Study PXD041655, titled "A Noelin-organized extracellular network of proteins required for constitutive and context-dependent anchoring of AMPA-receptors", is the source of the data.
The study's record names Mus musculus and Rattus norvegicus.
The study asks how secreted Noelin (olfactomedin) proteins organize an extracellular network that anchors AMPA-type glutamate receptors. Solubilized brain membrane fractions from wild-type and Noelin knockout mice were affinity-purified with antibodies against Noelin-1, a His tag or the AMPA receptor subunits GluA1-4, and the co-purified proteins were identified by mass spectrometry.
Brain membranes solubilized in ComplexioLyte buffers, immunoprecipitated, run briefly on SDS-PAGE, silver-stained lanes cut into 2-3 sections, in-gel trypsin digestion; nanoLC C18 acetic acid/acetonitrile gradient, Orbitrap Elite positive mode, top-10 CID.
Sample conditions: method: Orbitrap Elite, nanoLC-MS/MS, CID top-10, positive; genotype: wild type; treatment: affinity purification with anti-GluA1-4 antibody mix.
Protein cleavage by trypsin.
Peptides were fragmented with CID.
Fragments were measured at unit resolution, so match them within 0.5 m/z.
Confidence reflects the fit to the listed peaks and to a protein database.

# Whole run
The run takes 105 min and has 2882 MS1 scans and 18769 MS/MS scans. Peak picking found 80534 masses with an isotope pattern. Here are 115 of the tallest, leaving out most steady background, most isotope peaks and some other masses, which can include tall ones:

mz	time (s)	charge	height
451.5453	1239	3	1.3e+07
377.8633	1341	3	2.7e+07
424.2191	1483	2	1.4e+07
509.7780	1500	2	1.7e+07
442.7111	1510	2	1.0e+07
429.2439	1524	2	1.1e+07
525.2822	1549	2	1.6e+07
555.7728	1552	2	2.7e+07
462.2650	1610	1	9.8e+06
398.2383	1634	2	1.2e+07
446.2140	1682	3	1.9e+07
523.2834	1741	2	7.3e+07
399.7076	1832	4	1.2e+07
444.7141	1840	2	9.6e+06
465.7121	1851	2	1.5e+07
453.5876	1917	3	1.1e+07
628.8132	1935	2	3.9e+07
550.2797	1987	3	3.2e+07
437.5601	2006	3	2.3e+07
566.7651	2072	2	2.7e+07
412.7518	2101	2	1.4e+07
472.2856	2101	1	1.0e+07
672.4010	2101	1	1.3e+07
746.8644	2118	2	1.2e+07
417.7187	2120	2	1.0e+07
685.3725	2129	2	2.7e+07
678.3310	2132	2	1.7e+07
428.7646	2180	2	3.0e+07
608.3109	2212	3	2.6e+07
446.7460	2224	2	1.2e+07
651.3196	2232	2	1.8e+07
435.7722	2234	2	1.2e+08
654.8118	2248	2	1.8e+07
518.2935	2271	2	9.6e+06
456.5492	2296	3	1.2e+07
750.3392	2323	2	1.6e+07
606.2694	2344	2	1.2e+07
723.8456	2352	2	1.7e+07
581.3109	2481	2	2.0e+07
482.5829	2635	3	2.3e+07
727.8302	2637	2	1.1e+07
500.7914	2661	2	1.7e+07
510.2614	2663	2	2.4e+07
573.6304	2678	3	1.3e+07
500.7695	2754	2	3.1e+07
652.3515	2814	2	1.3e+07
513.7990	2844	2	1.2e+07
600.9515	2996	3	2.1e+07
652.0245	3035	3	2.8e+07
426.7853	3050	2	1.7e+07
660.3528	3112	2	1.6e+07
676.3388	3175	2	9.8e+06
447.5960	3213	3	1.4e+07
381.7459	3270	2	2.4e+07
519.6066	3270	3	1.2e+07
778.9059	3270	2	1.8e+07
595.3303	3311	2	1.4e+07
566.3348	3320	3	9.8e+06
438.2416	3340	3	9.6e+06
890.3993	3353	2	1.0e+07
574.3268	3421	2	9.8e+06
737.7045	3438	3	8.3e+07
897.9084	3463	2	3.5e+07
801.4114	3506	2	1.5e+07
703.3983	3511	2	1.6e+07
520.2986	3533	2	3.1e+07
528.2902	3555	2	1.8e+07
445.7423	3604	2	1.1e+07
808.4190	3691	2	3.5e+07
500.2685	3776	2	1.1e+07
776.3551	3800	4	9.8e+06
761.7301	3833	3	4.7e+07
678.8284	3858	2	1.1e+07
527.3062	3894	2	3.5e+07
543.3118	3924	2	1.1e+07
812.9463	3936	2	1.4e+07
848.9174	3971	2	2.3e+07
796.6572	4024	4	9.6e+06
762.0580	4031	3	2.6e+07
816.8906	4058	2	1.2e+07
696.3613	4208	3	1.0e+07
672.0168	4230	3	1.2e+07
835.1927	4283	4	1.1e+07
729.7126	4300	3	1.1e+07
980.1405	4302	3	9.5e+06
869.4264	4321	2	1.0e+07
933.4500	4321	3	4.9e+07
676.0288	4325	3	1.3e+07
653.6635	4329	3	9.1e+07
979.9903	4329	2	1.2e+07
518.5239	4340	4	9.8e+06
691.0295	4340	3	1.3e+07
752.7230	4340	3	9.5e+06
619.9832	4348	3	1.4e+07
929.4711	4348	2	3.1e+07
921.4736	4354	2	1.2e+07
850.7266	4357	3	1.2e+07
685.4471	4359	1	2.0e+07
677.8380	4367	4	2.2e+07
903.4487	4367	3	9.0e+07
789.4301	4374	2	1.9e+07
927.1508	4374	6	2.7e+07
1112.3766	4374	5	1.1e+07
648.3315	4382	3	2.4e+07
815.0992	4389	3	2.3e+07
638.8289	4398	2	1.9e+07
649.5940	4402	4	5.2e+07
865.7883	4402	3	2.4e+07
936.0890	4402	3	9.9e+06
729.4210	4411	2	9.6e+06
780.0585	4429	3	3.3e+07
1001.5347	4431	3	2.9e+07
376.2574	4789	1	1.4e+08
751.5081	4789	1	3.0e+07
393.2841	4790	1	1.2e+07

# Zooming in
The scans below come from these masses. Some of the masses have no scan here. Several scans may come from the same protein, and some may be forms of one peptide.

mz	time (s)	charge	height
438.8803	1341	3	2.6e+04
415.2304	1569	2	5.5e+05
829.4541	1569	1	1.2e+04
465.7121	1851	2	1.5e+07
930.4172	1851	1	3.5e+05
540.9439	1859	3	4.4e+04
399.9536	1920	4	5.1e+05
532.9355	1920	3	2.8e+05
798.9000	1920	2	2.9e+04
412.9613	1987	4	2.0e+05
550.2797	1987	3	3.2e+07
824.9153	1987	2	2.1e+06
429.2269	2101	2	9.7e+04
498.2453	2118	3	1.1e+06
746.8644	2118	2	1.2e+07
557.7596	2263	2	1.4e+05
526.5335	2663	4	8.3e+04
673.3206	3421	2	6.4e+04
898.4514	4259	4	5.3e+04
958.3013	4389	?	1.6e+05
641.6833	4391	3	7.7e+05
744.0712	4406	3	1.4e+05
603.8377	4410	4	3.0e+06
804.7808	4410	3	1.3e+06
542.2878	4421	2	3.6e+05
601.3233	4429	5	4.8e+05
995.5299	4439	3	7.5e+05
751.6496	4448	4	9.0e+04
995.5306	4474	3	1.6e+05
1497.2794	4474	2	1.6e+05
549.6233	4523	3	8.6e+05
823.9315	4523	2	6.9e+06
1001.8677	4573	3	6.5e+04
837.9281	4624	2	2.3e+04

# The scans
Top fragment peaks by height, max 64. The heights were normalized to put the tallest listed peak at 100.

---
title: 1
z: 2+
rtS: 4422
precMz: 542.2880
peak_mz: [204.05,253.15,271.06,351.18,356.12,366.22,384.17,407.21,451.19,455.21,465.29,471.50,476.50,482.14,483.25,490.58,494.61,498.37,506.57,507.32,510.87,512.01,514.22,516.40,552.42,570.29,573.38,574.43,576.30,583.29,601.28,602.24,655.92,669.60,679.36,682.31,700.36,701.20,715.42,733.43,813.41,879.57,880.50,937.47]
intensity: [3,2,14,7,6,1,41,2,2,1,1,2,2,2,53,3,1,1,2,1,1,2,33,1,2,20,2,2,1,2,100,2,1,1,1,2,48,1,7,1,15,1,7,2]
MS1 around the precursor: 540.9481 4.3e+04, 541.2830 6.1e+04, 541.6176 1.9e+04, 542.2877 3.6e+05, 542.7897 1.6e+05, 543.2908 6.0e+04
Call: (+27.99)-LELVSYFGK - strong
Peaks accounted for:
204.05	y2
351.18	y3
514.22	y4
601.28	y5
700.36	y6
813.41	y7
271.06	b2
384.17	b3
483.25	b4
570.29	b5
880.50	b7
937.47	b8
583.29	y5-H2O
682.31	y6-H2O
253.15	b2-H2O
715.42	b6-H2O
356.12	a3
602.24	y5 M+1
701.20	y6 M+1

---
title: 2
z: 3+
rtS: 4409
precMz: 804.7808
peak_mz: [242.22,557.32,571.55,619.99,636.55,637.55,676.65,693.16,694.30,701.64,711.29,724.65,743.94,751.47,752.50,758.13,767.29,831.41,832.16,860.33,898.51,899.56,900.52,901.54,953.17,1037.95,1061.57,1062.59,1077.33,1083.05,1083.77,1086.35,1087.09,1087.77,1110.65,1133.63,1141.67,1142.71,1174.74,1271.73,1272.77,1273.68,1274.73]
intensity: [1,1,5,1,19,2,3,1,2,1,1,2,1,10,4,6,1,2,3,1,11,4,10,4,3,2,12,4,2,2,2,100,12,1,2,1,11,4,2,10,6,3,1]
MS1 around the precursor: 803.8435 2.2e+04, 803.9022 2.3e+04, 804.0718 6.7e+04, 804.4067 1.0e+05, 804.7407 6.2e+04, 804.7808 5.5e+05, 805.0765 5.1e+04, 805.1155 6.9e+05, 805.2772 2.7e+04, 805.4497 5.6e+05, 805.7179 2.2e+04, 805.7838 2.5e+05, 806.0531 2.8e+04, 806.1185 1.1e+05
Call: LKPGLEKDFLPLYFGWFLTK - very strong
Peaks accounted for:
694.30	y5
751.47	y6
898.51	y7
1061.57	y8
1174.74	y9
1271.73	y10
636.55	y10++
1086.35	y18++
724.65	y18+++
242.22	b2
1141.67	b10
571.55	b10++
676.65	b12++
752.50	y6 M+1
899.56	y7 M+1
1062.59	y8 M+1
1142.71	b10 M+1
1272.77	y10 M+1

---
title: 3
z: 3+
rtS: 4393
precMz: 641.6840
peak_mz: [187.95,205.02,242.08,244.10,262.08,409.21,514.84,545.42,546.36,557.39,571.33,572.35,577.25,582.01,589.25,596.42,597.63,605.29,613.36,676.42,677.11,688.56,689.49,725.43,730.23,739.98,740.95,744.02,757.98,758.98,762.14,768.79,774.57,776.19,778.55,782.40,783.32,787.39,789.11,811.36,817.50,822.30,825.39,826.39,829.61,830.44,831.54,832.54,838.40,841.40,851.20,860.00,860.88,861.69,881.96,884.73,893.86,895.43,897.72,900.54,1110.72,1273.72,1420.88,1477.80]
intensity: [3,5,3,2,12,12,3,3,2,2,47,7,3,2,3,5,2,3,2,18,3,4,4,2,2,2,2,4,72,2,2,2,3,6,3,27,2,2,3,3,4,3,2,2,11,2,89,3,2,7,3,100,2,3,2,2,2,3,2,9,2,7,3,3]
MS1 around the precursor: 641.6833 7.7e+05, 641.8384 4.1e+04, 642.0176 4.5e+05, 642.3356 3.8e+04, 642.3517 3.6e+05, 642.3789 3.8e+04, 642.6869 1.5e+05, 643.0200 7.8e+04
Relative to scan 2, this peptide measures about 489.29 Da lighter. The peaks in common include scan 2's b2, b10++ and b12++. Moved by the same mass, divided by the ion's charge: scan 2's y5 to 205.02 (y1 here), y6 to 262.08 (y2 here), y7 to 409.21 (y3 here), y10 to 782.40 (y6 here), y18++ to 841.40 (y14++ here).
Call: LKPGLEKDFLPLYFGW - very strong
Peaks accounted for:
205.02	y1
262.08	y2
409.21	y3
782.40	y6
895.43	y7
841.40	y14++
242.08	b2
514.84	b9++
571.33	b10++
676.42	b12++
757.98	b13++
831.54	b14++
860.00	b15++
244.10	y2-H2O
783.32	y6 M+1

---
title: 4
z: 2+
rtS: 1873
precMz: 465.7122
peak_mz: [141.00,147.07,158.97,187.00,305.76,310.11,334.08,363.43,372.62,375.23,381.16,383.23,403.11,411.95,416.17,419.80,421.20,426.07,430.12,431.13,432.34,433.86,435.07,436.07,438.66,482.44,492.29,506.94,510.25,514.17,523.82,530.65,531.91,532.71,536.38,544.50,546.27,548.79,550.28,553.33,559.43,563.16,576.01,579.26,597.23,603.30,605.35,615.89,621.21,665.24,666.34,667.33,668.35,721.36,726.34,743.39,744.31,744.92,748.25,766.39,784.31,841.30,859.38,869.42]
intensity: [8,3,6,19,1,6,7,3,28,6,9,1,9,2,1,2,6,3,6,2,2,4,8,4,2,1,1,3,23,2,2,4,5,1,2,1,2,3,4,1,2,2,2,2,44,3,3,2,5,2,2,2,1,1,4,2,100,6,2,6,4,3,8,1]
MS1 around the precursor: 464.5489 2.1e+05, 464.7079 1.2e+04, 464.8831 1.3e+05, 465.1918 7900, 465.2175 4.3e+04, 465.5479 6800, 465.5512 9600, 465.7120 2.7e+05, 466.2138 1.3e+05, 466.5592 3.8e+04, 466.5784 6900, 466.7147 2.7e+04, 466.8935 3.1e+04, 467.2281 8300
Call: ADFSEAYK - very strong
Peaks accounted for:
147.07	y1
310.11	y2
381.16	y3
510.25	y4
597.23	y5
744.31	y6
372.62	y6++
859.38	y7
430.12	y7++
187.00	b2
334.08	b3
421.20	b4
550.28	b5
621.21	b6
784.31	b7
579.26	y5-H2O
726.34	y6-H2O
841.30	y7-H2O
403.11	b4-H2O
603.30	b6-H2O
766.39	b7-H2O
158.97	a2

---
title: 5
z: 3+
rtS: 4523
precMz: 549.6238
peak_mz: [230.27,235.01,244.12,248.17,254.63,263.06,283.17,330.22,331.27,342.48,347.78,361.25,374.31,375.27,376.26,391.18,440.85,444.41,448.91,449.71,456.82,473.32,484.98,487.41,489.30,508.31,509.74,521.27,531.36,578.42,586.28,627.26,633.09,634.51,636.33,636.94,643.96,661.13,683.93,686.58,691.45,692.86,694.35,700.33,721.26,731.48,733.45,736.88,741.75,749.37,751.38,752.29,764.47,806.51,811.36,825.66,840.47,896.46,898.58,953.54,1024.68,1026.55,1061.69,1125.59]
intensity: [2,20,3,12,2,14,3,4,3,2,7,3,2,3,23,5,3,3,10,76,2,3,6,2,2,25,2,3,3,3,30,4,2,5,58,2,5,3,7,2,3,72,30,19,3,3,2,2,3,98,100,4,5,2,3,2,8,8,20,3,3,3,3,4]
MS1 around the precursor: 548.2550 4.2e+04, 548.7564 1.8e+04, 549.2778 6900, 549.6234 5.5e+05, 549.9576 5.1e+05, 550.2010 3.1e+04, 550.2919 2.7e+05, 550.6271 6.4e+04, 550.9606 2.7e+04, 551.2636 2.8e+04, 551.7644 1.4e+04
Relative to scan 2, this peptide measures about 765.47 Da lighter. Recurring here: scan 2's y5, y6, y7, y8 and y10++.
Call: DFLPLYFGWFLTK - very strong
Peaks accounted for:
248.17	y2
361.25	y3
508.31	y4
694.35	y5
751.38	y6
898.58	y7
449.71	y7++
1061.69	y8
531.36	y8++
636.33	y10++
692.86	y11++
263.06	b2
473.32	b4
586.28	b5
749.37	b6
375.27	b6++
896.46	b7
448.91	b7++
953.54	b8
700.33	b11++
235.01	a2
376.26	b3 or y6++
752.29	y6 M+1

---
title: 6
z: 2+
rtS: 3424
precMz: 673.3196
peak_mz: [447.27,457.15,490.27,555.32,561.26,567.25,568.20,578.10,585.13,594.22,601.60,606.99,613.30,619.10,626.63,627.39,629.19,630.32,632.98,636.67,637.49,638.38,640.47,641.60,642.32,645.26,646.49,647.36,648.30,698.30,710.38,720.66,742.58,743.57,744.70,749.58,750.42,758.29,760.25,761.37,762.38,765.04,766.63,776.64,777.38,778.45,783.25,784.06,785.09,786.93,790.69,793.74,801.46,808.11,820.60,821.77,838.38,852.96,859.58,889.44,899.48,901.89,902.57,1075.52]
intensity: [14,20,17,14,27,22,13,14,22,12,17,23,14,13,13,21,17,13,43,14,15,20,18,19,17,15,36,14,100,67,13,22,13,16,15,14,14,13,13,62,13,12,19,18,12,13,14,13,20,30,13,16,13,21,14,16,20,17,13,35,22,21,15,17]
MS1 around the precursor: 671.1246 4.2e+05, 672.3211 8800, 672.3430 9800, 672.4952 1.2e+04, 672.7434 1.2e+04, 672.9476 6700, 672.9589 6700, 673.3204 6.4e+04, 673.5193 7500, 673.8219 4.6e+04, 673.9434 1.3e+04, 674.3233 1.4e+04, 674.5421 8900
Call: (+27.99)-NQWQLSADDLK - strong
Peaks accounted for:
490.27	y4
561.26	y5
648.30	y6
761.37	y7
889.44	y8
1075.52	y9
457.15	b3
585.13	b4
698.30	b5
567.25	b4-H2O
838.38	b7-H2O
762.38	y7 M+1

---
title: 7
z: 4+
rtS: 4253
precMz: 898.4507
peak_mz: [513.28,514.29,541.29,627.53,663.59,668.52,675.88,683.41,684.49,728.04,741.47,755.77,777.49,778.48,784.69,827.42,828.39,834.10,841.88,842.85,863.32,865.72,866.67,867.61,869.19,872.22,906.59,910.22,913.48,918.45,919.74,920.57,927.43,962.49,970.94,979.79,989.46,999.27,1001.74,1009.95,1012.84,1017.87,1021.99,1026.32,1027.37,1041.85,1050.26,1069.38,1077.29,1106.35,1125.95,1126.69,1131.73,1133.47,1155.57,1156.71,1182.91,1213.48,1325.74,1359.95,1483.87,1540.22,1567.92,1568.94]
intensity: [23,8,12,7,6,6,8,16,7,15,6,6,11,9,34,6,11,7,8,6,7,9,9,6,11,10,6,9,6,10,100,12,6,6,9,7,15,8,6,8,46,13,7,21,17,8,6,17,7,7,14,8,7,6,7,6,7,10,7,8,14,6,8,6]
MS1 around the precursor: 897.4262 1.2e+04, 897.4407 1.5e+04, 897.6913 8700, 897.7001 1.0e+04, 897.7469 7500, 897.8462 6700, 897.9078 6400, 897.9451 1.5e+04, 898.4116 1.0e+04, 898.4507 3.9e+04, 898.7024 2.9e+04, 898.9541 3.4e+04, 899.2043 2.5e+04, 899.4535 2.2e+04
Call: TAGAQVVLTDQELQLWPSDLDKPSAS(+27.99)EGLPPGSR - very weak
Peaks accounted for:
513.28	y5
683.41	y7
927.43	y9
827.42	y16++
919.74	y18++
1012.84	y19++
1069.38	y20++
627.53	b7
1213.48	b12
728.04	b14++
1567.92	b15
784.69	b15++
514.29	y5 M+1
684.49	y7 M+1
1568.94	b15 M+1

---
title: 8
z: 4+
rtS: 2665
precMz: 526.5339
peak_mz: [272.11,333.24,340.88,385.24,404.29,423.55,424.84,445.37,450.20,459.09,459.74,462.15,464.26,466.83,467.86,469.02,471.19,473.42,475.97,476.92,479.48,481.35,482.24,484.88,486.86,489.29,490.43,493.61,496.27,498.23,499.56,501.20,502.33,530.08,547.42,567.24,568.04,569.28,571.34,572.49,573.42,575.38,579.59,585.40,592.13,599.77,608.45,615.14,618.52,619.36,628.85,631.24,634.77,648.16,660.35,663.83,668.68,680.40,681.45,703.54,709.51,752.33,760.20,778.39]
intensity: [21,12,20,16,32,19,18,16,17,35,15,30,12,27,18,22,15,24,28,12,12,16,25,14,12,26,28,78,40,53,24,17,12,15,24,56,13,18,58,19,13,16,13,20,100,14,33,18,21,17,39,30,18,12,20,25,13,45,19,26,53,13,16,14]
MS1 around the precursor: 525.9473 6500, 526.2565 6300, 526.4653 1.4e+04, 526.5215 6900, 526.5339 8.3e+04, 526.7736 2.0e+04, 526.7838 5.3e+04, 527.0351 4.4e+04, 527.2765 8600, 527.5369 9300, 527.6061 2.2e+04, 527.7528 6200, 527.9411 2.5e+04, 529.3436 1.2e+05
Call: GGSQGEAVGELPRGKLYSLGK - very strong
Peaks accounted for:
404.29	y4
567.24	y5
680.40	y6
709.51	y13++
592.13	y17+++
493.61	b11++
498.23	b6-H2O
569.28	b7-H2O
568.04	y5 M+1
681.45	y6 M+1

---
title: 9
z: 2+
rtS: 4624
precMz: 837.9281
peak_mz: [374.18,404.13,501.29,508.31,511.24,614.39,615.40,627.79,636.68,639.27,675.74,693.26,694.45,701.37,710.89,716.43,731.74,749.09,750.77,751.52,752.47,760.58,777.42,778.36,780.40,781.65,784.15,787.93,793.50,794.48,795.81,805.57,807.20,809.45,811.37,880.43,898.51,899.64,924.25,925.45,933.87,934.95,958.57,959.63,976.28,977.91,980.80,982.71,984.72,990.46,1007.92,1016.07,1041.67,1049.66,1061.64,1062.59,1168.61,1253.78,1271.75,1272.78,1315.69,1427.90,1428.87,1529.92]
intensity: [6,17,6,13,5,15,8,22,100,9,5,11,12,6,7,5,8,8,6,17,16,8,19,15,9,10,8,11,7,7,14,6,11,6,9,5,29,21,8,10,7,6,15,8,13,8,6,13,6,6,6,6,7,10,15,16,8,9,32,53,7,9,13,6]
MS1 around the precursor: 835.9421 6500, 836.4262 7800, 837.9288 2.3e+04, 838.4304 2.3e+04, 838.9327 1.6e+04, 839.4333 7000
Compared with scan 5, the neutral mass is about 27.99 Da heavier. The peaks in common include scan 5's y4, y5, y6, y7, y8, y10++ and y11++. Shifted by that mass: that scan's b4 to 501.29, b5 to 614.39, b6 to 777.42.
Call: (+27.99)-DFLPLYFGWFLTK - strong
Peaks accounted for:
508.31	y4
694.45	y5
751.52	y6
898.51	y7
1061.64	y8
1271.75	y10
636.68	y10++
693.26	y11++
404.13	b3
501.29	b4
614.39	b5
777.42	b6
1427.90	b11
880.43	y7-H2O
1253.78	y10-H2O
899.64	y7 M+1

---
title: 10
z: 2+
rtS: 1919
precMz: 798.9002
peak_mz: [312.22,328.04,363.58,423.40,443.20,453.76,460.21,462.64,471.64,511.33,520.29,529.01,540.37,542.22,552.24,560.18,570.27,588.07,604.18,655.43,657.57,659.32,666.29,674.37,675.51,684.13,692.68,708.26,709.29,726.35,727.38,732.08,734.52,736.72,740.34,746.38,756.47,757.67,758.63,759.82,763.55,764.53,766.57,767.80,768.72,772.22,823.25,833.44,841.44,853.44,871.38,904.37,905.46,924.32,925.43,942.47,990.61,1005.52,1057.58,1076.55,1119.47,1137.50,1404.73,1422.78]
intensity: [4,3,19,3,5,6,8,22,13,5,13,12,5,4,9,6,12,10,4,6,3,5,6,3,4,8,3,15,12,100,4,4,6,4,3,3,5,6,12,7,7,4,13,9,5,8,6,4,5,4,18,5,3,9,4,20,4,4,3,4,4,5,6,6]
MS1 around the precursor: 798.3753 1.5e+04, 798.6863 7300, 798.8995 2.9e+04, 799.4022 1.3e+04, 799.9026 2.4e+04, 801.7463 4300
Call: VLVLDDTN(+0.98)HERER - very strong
Peaks accounted for:
460.21	y3
726.35	y5
841.44	y6
942.47	y7
471.64	y7++
1057.58	y8
312.22	b3
540.37	b5
655.43	b6
756.47	b7
871.38	b8
1137.50	b10
1422.78	b12
443.20	y3-NH3
708.26	y5-H2O
823.25	y6-H2O
924.32	y7-H2O
462.64	y7-H2O++
520.29	y8-H2O++
853.44	b8-H2O
1119.47	b10-H2O
1404.73	b12-H2O
727.38	y5 M+1

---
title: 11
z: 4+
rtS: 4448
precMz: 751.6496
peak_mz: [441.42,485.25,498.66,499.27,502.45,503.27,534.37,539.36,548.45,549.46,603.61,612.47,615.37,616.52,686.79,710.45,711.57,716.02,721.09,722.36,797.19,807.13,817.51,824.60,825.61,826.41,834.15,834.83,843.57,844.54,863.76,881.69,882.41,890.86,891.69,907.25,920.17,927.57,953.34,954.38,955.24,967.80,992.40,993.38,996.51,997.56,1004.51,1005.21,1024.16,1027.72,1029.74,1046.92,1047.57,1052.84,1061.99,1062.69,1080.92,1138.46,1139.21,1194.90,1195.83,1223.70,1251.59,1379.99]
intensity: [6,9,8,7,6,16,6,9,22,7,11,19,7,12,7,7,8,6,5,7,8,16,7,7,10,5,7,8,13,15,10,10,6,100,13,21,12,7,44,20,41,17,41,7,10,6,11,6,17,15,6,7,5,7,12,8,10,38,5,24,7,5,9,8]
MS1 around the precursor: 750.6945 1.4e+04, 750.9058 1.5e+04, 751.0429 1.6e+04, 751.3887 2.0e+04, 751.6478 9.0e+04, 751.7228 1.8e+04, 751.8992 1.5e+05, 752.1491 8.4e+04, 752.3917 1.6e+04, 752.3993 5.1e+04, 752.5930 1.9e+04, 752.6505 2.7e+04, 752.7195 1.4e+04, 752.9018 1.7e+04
Call: AHVTLGC(+57.02)AADVQPVQ(+0.98)TGLDLLDILQQVK - very weak; alternatively AHVTLGC(+57.02)AADVQPVQTGLDLLDILQQ(+0.98)VK - very weak; alternatively AHVTLGC(+57.02)AADVQPVQTGLDLLDILQ(+0.98)QVK - very weak
Positional isomers that this scan does not fully resolve.
Peaks accounted for, assuming the first:
502.45	y4
615.37	y5
843.57	y7
890.86	y16++
955.24	y17++
1004.51	y18++
1061.99	y19++
441.42	b9++
996.51	b10
498.66	b10++
548.45	b11++
1223.70	b12
612.47	b12++
825.61	b16++
967.80	b19++
1080.92	b21++
1138.46	b22++
1251.59	b24++
1379.99	b26++
485.25	y4-NH3
997.56	b10 M+1

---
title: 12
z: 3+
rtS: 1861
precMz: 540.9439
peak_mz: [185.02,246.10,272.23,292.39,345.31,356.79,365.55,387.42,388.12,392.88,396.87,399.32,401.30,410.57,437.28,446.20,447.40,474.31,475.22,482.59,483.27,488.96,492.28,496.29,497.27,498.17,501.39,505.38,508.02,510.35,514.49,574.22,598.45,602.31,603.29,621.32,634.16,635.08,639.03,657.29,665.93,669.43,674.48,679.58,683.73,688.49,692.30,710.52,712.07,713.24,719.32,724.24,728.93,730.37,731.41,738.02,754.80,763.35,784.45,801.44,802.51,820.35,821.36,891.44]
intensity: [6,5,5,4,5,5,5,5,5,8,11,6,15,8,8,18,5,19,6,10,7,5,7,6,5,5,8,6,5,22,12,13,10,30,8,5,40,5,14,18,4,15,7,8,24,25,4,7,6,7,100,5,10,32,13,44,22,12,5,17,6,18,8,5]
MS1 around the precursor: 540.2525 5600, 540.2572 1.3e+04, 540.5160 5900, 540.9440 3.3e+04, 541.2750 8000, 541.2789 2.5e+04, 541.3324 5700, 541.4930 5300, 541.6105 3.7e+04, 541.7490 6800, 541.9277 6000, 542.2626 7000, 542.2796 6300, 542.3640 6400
Call: KAAGAEEYAQQEVVK - very strong
Peaks accounted for:
246.10	y2
345.31	y3
474.31	y4
602.31	y5
730.37	y6
801.44	y7
401.30	y7++
482.59	y8++
399.32	b5
657.29	b7
820.35	b8
891.44	b9
446.20	b9++
510.35	b10++
574.22	b11++
639.03	b12++
688.49	b13++
738.02	b14++
728.93	b14-H2O++
475.22	y4 M+1
603.29	y5 M+1
731.41	y6 M+1
802.51	y7 M+1
821.36	b8 M+1

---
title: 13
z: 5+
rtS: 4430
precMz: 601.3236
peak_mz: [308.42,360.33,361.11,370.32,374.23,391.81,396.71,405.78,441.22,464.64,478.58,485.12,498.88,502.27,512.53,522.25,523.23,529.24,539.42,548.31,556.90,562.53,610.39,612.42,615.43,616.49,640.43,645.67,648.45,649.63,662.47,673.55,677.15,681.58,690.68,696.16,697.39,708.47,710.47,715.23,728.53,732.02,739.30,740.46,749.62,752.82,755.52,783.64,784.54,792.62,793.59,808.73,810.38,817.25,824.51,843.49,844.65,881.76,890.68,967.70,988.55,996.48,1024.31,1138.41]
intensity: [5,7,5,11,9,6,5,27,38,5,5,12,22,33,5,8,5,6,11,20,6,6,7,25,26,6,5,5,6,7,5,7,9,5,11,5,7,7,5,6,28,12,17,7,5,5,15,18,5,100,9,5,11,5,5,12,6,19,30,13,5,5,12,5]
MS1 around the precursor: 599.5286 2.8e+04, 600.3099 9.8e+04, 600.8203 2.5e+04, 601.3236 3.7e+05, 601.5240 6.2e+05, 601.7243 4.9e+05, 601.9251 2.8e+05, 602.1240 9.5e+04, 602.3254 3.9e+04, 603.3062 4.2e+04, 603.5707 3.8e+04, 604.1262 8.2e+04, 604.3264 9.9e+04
Call: AHVTLGC(+57.02)AADVQPVQTGLDLLDILQQVK - very strong
Peaks accounted for:
374.23	y3
502.27	y4
615.43	y5
843.49	y7
792.62	y14++
890.68	y16++
522.25	b5
739.30	b7
370.32	b7++
810.38	b8
405.78	b8++
441.22	b9++
996.48	b10
498.88	b10++
548.31	b11++
612.42	b12++
967.70	b19++
1024.31	b20++
783.64	y14-H2O++
881.76	y16-H2O++
728.53	y6 or y13++
616.49	y5 M+1
740.46	b7 M+1
844.65	y7 M+1

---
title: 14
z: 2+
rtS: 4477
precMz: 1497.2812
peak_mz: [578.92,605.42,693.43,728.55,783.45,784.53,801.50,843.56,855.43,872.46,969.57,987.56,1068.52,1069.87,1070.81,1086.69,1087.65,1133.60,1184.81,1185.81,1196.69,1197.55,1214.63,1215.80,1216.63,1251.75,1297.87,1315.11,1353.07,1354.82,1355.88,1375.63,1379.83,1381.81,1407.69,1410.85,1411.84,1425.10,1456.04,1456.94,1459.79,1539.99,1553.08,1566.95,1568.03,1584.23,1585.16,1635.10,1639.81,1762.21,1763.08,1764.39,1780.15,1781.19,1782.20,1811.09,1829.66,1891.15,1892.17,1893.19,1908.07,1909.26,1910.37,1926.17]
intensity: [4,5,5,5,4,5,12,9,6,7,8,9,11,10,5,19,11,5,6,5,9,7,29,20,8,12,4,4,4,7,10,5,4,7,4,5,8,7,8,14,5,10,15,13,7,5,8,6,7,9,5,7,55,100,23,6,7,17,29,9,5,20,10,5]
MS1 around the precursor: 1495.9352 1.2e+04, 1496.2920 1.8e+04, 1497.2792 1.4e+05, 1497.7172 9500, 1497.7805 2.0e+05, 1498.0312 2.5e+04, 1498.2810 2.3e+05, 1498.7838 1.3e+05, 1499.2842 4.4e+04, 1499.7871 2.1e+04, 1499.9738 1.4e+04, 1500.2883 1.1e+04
Compared with scan 13, this peptide measures about 9.03 Da lighter. Recurring here: scan 13's y7. Moved by the same mass: that scan's b8 to 801.50, b10 to 987.56.
Call: AHVTLGC(+47.98)AADVQPVQTGLDLLDILQQVK - moderate
Peaks accounted for:
728.55	y6
843.56	y7
1069.87	y9
1184.81	y10
1297.87	y11
1354.82	y12
1456.04	y13
1780.15	y16
801.50	b8
872.46	b9
987.56	b10
1086.69	b11
1214.63	b12
1410.85	b14
1639.81	b16
1566.95	y14-NH3
1762.21	y16-H2O
1891.15	y17-NH3
783.45	b8-H2O
969.57	b10-H2O
1068.52	b11-H2O
1196.69	b12-H2O
1070.81	y9 M+1
1087.65	b11 M+1
1185.81	y10 M+1
1215.80	b12 M+1
1568.03	y14-NH3 M+1

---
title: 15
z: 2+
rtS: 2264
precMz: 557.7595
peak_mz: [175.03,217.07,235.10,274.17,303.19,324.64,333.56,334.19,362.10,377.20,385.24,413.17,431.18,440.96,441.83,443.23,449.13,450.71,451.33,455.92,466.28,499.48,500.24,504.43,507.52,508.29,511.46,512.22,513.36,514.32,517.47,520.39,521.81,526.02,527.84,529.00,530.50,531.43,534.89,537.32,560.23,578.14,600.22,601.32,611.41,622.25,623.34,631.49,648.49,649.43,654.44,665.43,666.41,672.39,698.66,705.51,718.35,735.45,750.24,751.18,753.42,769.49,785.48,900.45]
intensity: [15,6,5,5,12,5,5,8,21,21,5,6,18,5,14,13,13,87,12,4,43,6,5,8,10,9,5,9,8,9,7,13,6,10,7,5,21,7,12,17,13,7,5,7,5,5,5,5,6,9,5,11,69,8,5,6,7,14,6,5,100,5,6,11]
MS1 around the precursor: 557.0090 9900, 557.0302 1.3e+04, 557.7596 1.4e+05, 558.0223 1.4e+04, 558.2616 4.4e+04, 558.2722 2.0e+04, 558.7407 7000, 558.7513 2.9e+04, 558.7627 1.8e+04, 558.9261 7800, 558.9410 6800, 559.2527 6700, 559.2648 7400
Call: (+27.99)-ADFSEAYKR - strong
Peaks accounted for:
175.03	y1
303.19	y2
466.28	y3
537.32	y4
666.41	y5
753.42	y6
377.20	y6++
900.45	y7
450.71	y7++
362.10	b3
449.13	b4
578.14	b5
735.45	y6-H2O
441.83	y7-H2O++
431.18	b4-H2O
560.23	b5-H2O

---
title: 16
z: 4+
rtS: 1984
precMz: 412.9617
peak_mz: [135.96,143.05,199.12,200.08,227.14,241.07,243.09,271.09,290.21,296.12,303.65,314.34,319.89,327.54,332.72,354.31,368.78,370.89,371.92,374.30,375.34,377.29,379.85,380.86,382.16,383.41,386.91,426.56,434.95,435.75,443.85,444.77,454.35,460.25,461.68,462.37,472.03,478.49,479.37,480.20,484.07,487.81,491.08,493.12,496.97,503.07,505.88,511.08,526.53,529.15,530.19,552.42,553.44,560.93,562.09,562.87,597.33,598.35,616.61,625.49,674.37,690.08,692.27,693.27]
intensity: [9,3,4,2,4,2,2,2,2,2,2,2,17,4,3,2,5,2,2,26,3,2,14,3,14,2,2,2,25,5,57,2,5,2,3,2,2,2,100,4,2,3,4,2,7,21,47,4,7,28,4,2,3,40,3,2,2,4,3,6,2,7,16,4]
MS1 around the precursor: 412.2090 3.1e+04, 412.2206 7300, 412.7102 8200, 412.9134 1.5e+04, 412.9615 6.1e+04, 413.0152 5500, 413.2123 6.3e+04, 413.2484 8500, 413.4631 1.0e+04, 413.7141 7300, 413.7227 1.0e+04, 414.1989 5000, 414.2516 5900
Call: AAGAEEYAQQEVVKR - very strong
Peaks accounted for:
379.85	y6++
443.85	y7++
479.37	y8++
319.89	y8+++
560.93	y9++
374.30	y9+++
625.49	y10++
690.08	y11++
503.07	y13+++
143.05	b2
271.09	b4
529.15	b6
692.27	b7
434.95	y7-H2O++
382.16	b8++ or b5-H2O
135.96	imm Y
530.19	b6 M+1
693.27	b7 M+1

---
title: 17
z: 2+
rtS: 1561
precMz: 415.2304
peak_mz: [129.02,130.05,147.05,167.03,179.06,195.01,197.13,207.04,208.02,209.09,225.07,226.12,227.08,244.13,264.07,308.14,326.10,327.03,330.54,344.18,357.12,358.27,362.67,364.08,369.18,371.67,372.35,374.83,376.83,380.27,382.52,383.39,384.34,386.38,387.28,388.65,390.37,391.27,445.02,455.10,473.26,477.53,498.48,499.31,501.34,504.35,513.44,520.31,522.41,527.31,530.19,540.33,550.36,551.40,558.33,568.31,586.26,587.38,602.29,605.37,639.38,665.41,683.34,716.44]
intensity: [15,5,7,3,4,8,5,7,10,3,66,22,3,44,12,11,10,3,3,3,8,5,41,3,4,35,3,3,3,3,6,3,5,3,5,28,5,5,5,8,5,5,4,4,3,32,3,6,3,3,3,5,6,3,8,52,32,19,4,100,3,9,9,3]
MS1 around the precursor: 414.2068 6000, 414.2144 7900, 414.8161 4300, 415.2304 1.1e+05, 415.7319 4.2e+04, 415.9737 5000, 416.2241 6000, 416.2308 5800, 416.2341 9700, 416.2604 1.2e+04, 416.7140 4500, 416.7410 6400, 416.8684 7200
Call: SHTFLPK - very strong
Peaks accounted for:
147.05	y1
244.13	y2
504.35	y4
605.37	y5
371.67	y6++
225.07	b2
326.10	b3
473.26	b4
586.26	b5
683.34	b6
129.02	y1-H2O
207.04	b2-H2O
208.02	b2-NH3
308.14	b3-H2O
455.10	b4-H2O
568.31	b5-H2O
665.41	b6-H2O
197.13	a2

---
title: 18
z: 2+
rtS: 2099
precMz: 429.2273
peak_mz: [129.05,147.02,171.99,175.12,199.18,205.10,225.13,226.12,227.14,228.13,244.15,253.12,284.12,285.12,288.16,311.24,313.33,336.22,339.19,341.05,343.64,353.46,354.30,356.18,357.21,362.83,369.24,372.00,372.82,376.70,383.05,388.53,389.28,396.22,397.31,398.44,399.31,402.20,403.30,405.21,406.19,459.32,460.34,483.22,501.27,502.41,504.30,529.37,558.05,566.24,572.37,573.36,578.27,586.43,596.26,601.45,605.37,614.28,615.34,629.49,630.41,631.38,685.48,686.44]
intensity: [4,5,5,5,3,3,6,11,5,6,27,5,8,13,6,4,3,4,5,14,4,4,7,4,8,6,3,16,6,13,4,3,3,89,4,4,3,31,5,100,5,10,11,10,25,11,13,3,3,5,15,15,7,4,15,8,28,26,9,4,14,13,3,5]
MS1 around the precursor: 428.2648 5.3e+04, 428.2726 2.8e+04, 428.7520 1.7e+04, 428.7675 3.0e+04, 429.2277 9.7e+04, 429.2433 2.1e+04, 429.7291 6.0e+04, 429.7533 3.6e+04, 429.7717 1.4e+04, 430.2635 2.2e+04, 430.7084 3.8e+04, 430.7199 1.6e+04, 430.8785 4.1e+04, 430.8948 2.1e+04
Relative to scan 17, the neutral mass is about 27.99 Da heavier. The peaks in common include that scan's y1, y2, y4, y5 and y6++. Shifted by that mass: that scan's b2 to 253.12, b4 to 501.27, b5 to 614.28.
Call: (+27.99)-SHTFLPK - moderate; alternatively S(+27.99)HTFLPK - very weak
Positional isomers that this scan does not fully resolve.
Peaks accounted for, assuming the first:
147.02	y1
244.15	y2
357.21	y3
504.30	y4
605.37	y5
372.00	y6++
253.12	b2
501.27	b4
614.28	b5
129.05	y1-H2O
226.12	y2-H2O
339.19	y3-H2O
336.22	b3-H2O
483.22	b4-H2O
596.26	b5-H2O
225.13	a2
502.41	b4 M+1
615.34	b5 M+1

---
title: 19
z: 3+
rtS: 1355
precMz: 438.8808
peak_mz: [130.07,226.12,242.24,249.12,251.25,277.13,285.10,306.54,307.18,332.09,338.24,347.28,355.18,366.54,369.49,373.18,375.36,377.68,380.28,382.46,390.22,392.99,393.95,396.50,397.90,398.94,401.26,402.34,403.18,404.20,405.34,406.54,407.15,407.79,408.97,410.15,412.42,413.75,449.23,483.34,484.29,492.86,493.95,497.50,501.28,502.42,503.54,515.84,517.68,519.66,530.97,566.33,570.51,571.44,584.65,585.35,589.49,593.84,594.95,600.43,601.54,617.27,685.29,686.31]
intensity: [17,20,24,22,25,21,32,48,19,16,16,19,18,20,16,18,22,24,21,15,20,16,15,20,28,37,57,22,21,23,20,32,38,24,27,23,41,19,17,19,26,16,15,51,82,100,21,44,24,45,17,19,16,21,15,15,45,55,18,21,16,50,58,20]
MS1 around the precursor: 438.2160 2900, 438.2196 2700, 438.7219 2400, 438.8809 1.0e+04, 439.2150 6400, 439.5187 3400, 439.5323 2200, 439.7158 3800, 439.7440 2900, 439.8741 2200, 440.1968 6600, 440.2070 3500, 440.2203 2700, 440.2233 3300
Call: HFIS(+27.99)GDEPKEK - strong
Peaks accounted for:
404.20	y3
501.28	y4
373.18	y6++
515.84	y9++
589.49	y10++
285.10	b2
685.29	b6
407.79	b7++
686.31	b6 M+1

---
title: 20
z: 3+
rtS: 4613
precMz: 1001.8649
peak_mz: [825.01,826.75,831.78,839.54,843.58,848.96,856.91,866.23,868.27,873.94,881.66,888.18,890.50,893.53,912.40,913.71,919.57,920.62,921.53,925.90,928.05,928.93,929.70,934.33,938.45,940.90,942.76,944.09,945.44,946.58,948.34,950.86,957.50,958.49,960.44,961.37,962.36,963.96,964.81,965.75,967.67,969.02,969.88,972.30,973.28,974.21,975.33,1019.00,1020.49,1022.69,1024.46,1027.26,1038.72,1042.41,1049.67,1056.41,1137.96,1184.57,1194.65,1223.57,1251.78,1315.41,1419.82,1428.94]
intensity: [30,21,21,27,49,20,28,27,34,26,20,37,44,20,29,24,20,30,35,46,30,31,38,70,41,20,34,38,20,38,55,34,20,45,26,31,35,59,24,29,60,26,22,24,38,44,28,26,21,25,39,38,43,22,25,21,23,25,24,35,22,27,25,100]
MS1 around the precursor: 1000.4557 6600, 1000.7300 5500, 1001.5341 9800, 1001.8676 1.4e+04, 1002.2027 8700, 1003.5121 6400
Call: AHVTLGC(+57.02)AADVQPVQTGLDLLDILQQVK with an M+1 precursor - moderate
Peaks accounted for:
843.58	y7
1184.57	y10
890.50	y16++
1223.57	b12
825.01	b16++
967.67	b19++
1024.46	b20++
1137.96	b22++
1194.65	b23++
1315.41	b25++
1428.94	b27++
1419.82	b14 or b27-H2O++

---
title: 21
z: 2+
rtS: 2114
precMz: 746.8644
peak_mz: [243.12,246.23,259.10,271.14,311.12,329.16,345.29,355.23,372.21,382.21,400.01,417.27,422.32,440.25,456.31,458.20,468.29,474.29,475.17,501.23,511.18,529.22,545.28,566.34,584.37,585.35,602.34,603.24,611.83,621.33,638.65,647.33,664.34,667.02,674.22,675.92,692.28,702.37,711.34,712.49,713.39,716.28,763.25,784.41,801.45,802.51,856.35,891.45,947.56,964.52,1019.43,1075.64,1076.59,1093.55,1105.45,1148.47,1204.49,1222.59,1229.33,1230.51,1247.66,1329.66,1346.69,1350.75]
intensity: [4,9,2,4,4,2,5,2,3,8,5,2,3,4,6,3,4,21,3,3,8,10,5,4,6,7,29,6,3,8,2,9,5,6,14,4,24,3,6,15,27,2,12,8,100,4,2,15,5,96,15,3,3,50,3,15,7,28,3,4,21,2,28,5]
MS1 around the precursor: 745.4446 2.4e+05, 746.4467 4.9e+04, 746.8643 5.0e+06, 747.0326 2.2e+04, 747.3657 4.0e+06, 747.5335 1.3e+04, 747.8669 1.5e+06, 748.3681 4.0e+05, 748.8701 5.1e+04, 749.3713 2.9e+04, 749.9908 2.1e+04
Against scan 12, this peptide measures about 128.10 Da lighter. Recurring here: that scan's y2, y3, y4, y5 and y7. Shifted by that mass: scan 12's b5 to 271.14 (b4 here), b7 to 529.22 (b6 here), b8 to 692.28 (b7 here), b9 to 763.25 (b8 here).
Call: AAGAEEYAQQEVVK - very strong
Peaks accounted for:
246.23	y2
345.29	y3
474.29	y4
602.34	y5
801.45	y7
964.52	y8
1093.55	y9
1222.59	y10
611.83	y10++
647.33	y11++
1350.75	y12
675.92	y12++
711.34	y13++
271.14	b4
529.22	b6
692.28	b7
763.25	b8
891.45	b9
1019.43	b10
1148.47	b11
1247.66	b12
1346.69	b13
456.31	y4-H2O
584.37	y5-H2O
585.35	y5-NH3
712.49	y6-H2O
713.39	y6-NH3
784.41	y7-NH3
947.56	y8-NH3
1076.59	y9-NH3
1204.49	y10-H2O
382.21	b5-H2O
511.18	b6-H2O
674.22	b7-H2O
1230.51	b12-NH3
1329.66	b13-NH3
243.12	a4
372.21	a5
501.23	a6
664.34	a7
475.17	y4 M+1
603.24	y5 M+1
802.51	y7 M+1

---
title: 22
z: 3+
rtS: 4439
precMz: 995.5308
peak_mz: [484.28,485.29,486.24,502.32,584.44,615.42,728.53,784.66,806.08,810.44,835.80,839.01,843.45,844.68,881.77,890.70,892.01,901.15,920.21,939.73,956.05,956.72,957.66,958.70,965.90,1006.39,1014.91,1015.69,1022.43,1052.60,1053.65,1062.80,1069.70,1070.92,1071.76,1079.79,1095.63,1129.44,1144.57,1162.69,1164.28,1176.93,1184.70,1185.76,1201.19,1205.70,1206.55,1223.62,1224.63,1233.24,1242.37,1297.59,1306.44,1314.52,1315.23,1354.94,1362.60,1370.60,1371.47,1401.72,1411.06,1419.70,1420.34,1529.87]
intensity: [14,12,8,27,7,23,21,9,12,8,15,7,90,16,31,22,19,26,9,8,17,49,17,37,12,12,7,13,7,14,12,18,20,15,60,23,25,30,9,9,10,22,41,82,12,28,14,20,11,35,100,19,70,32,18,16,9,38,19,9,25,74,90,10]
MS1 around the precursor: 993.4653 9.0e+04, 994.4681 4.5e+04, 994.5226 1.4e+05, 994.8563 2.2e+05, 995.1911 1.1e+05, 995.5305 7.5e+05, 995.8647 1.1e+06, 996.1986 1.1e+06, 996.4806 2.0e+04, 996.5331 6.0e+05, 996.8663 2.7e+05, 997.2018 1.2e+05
Call: AHVTLGC(+57.02)AAD(-18.01)VQPVQTGLDLLDILQQVK - very weak; alternatively AHVTLGC(+57.02)AADVQPVQT(-18.01)GLDLLDILQQVK - very weak; alternatively AHVT(-18.01)LGC(+57.02)AADVQPVQTGLDLLDILQQVK - very weak
Positional isomers that this scan does not fully resolve.
Peaks accounted for, assuming the first:
502.32	y4
615.42	y5
728.53	y6
843.45	y7
956.72	y8
1069.70	y9
1184.70	y10
1354.94	y12
890.70	y16++
810.44	b8
1205.70	b12
1401.72	b14
1529.87	b15
901.15	b18++
958.70	b19++
1014.91	b20++
1071.76	b21++
1129.44	b22++
1185.76	b23++
1242.37	b24++
1306.44	b25++
1370.60	b26++
1419.70	b27++
484.28	y4-H2O
939.73	y8-NH3
892.01	b18-H2O++
1062.80	b21-H2O++
1233.24	b24-H2O++
881.77	y16-H2O++ or b9
1052.60	y19++ or y9-NH3
957.66	y8 M+1
1206.55	b12 M+1

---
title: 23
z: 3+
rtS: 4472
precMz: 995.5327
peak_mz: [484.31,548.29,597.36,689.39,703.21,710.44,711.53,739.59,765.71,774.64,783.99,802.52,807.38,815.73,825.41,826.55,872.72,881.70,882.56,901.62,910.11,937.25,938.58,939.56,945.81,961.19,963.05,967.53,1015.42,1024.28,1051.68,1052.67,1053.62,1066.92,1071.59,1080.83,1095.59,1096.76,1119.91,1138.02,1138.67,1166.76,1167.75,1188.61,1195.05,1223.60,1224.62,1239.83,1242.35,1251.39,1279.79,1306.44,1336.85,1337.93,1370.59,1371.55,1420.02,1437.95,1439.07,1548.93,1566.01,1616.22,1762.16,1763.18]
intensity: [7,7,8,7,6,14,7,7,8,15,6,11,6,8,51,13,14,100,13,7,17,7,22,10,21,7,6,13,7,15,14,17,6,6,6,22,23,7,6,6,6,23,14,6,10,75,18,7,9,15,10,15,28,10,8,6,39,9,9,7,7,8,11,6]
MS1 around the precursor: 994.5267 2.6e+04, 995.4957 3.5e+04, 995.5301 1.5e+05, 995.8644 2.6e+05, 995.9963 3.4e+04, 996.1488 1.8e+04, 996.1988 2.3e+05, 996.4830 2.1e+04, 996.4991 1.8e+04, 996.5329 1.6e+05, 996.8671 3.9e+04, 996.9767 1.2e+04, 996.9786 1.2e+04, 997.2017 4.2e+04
Call: none found

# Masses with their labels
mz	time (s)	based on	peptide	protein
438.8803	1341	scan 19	HFIS(+27.99)GDEPKEK	Cnp
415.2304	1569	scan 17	SHTFLPK	Cnp
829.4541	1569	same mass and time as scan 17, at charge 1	SHTFLPK	Cnp
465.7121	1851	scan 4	ADFSEAYK	Cnp
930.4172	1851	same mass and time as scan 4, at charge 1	ADFSEAYK	Cnp
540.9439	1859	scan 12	KAAGAEEYAQQEVVK	Cnp
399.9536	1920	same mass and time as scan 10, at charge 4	VLVLDDTN(+0.98)HERER	Cnp
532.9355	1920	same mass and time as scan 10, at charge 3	VLVLDDTN(+0.98)HERER	Cnp
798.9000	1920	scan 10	VLVLDDTN(+0.98)HERER	Cnp
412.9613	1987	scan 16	AAGAEEYAQQEVVKR	Cnp
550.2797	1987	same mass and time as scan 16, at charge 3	AAGAEEYAQQEVVKR	Cnp
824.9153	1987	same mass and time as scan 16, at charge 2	AAGAEEYAQQEVVKR	Cnp
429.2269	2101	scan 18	(+27.99)-SHTFLPK (site uncertain)	Cnp
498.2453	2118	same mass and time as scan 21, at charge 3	AAGAEEYAQQEVVK	Cnp
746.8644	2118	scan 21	AAGAEEYAQQEVVK	Cnp
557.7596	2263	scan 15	(+27.99)-ADFSEAYKR	Cnp
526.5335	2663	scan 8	GGSQGEAVGELPRGKLYSLGK	Cnp
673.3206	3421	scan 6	(+27.99)-NQWQLSADDLK	Cnp
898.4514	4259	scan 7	TAGAQVVLTDQELQLWPSDLDKPSAS(+27.99)EGLPPGSR (only a guess)	Cnp, if the peptide is right
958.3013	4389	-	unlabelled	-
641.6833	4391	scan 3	LKPGLEKDFLPLYFGW	Cnp
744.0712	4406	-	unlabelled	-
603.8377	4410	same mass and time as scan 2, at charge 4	LKPGLEKDFLPLYFGWFLTK	Cnp
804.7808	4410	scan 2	LKPGLEKDFLPLYFGWFLTK	Cnp
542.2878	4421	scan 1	(+27.99)-LELVSYFGK	Cnp
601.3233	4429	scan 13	AHVTLGC(+57.02)AADVQPVQTGLDLLDILQQVK	Cnp
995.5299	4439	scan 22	AHVTLGC(+57.02)AAD(-18.01)VQPVQTGLDLLDILQQVK (only a guess)	Cnp, if the peptide is right
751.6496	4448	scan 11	AHVTLGC(+57.02)AADVQPVQ(+0.98)TGLDLLDILQQVK (only a guess)	Cnp, if the peptide is right
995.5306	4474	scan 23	unlabelled	-
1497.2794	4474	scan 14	AHVTLGC(+47.98)AADVQPVQTGLDLLDILQQVK (uncertain)	Cnp, if the peptide is right
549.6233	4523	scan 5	DFLPLYFGWFLTK	Cnp
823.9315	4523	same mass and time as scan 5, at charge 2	DFLPLYFGWFLTK	Cnp
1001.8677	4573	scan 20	AHVTLGC(+57.02)AADVQPVQTGLDLLDILQQVK with an M+1 precursor (uncertain)	Cnp, if the peptide is right
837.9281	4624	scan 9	(+27.99)-DFLPLYFGWFLTK	Cnp

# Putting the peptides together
- Scans 1, 2, 3, 4, 5, 6, 8, 9, 10, 12, 13, 15, 16, 17, 18, 19 and 21: 15 peptides of 2',3'-cyclic-nucleotide 3'-phosphodiesterase (Cnp, P16330). These scans cover residues 9-15, 94-102, 117-129, 164-174, 176-195, 224-243, 260-275 and 328-376 of its 420 residues. Scans 7, 11, 14, 20 and 22 may belong here too.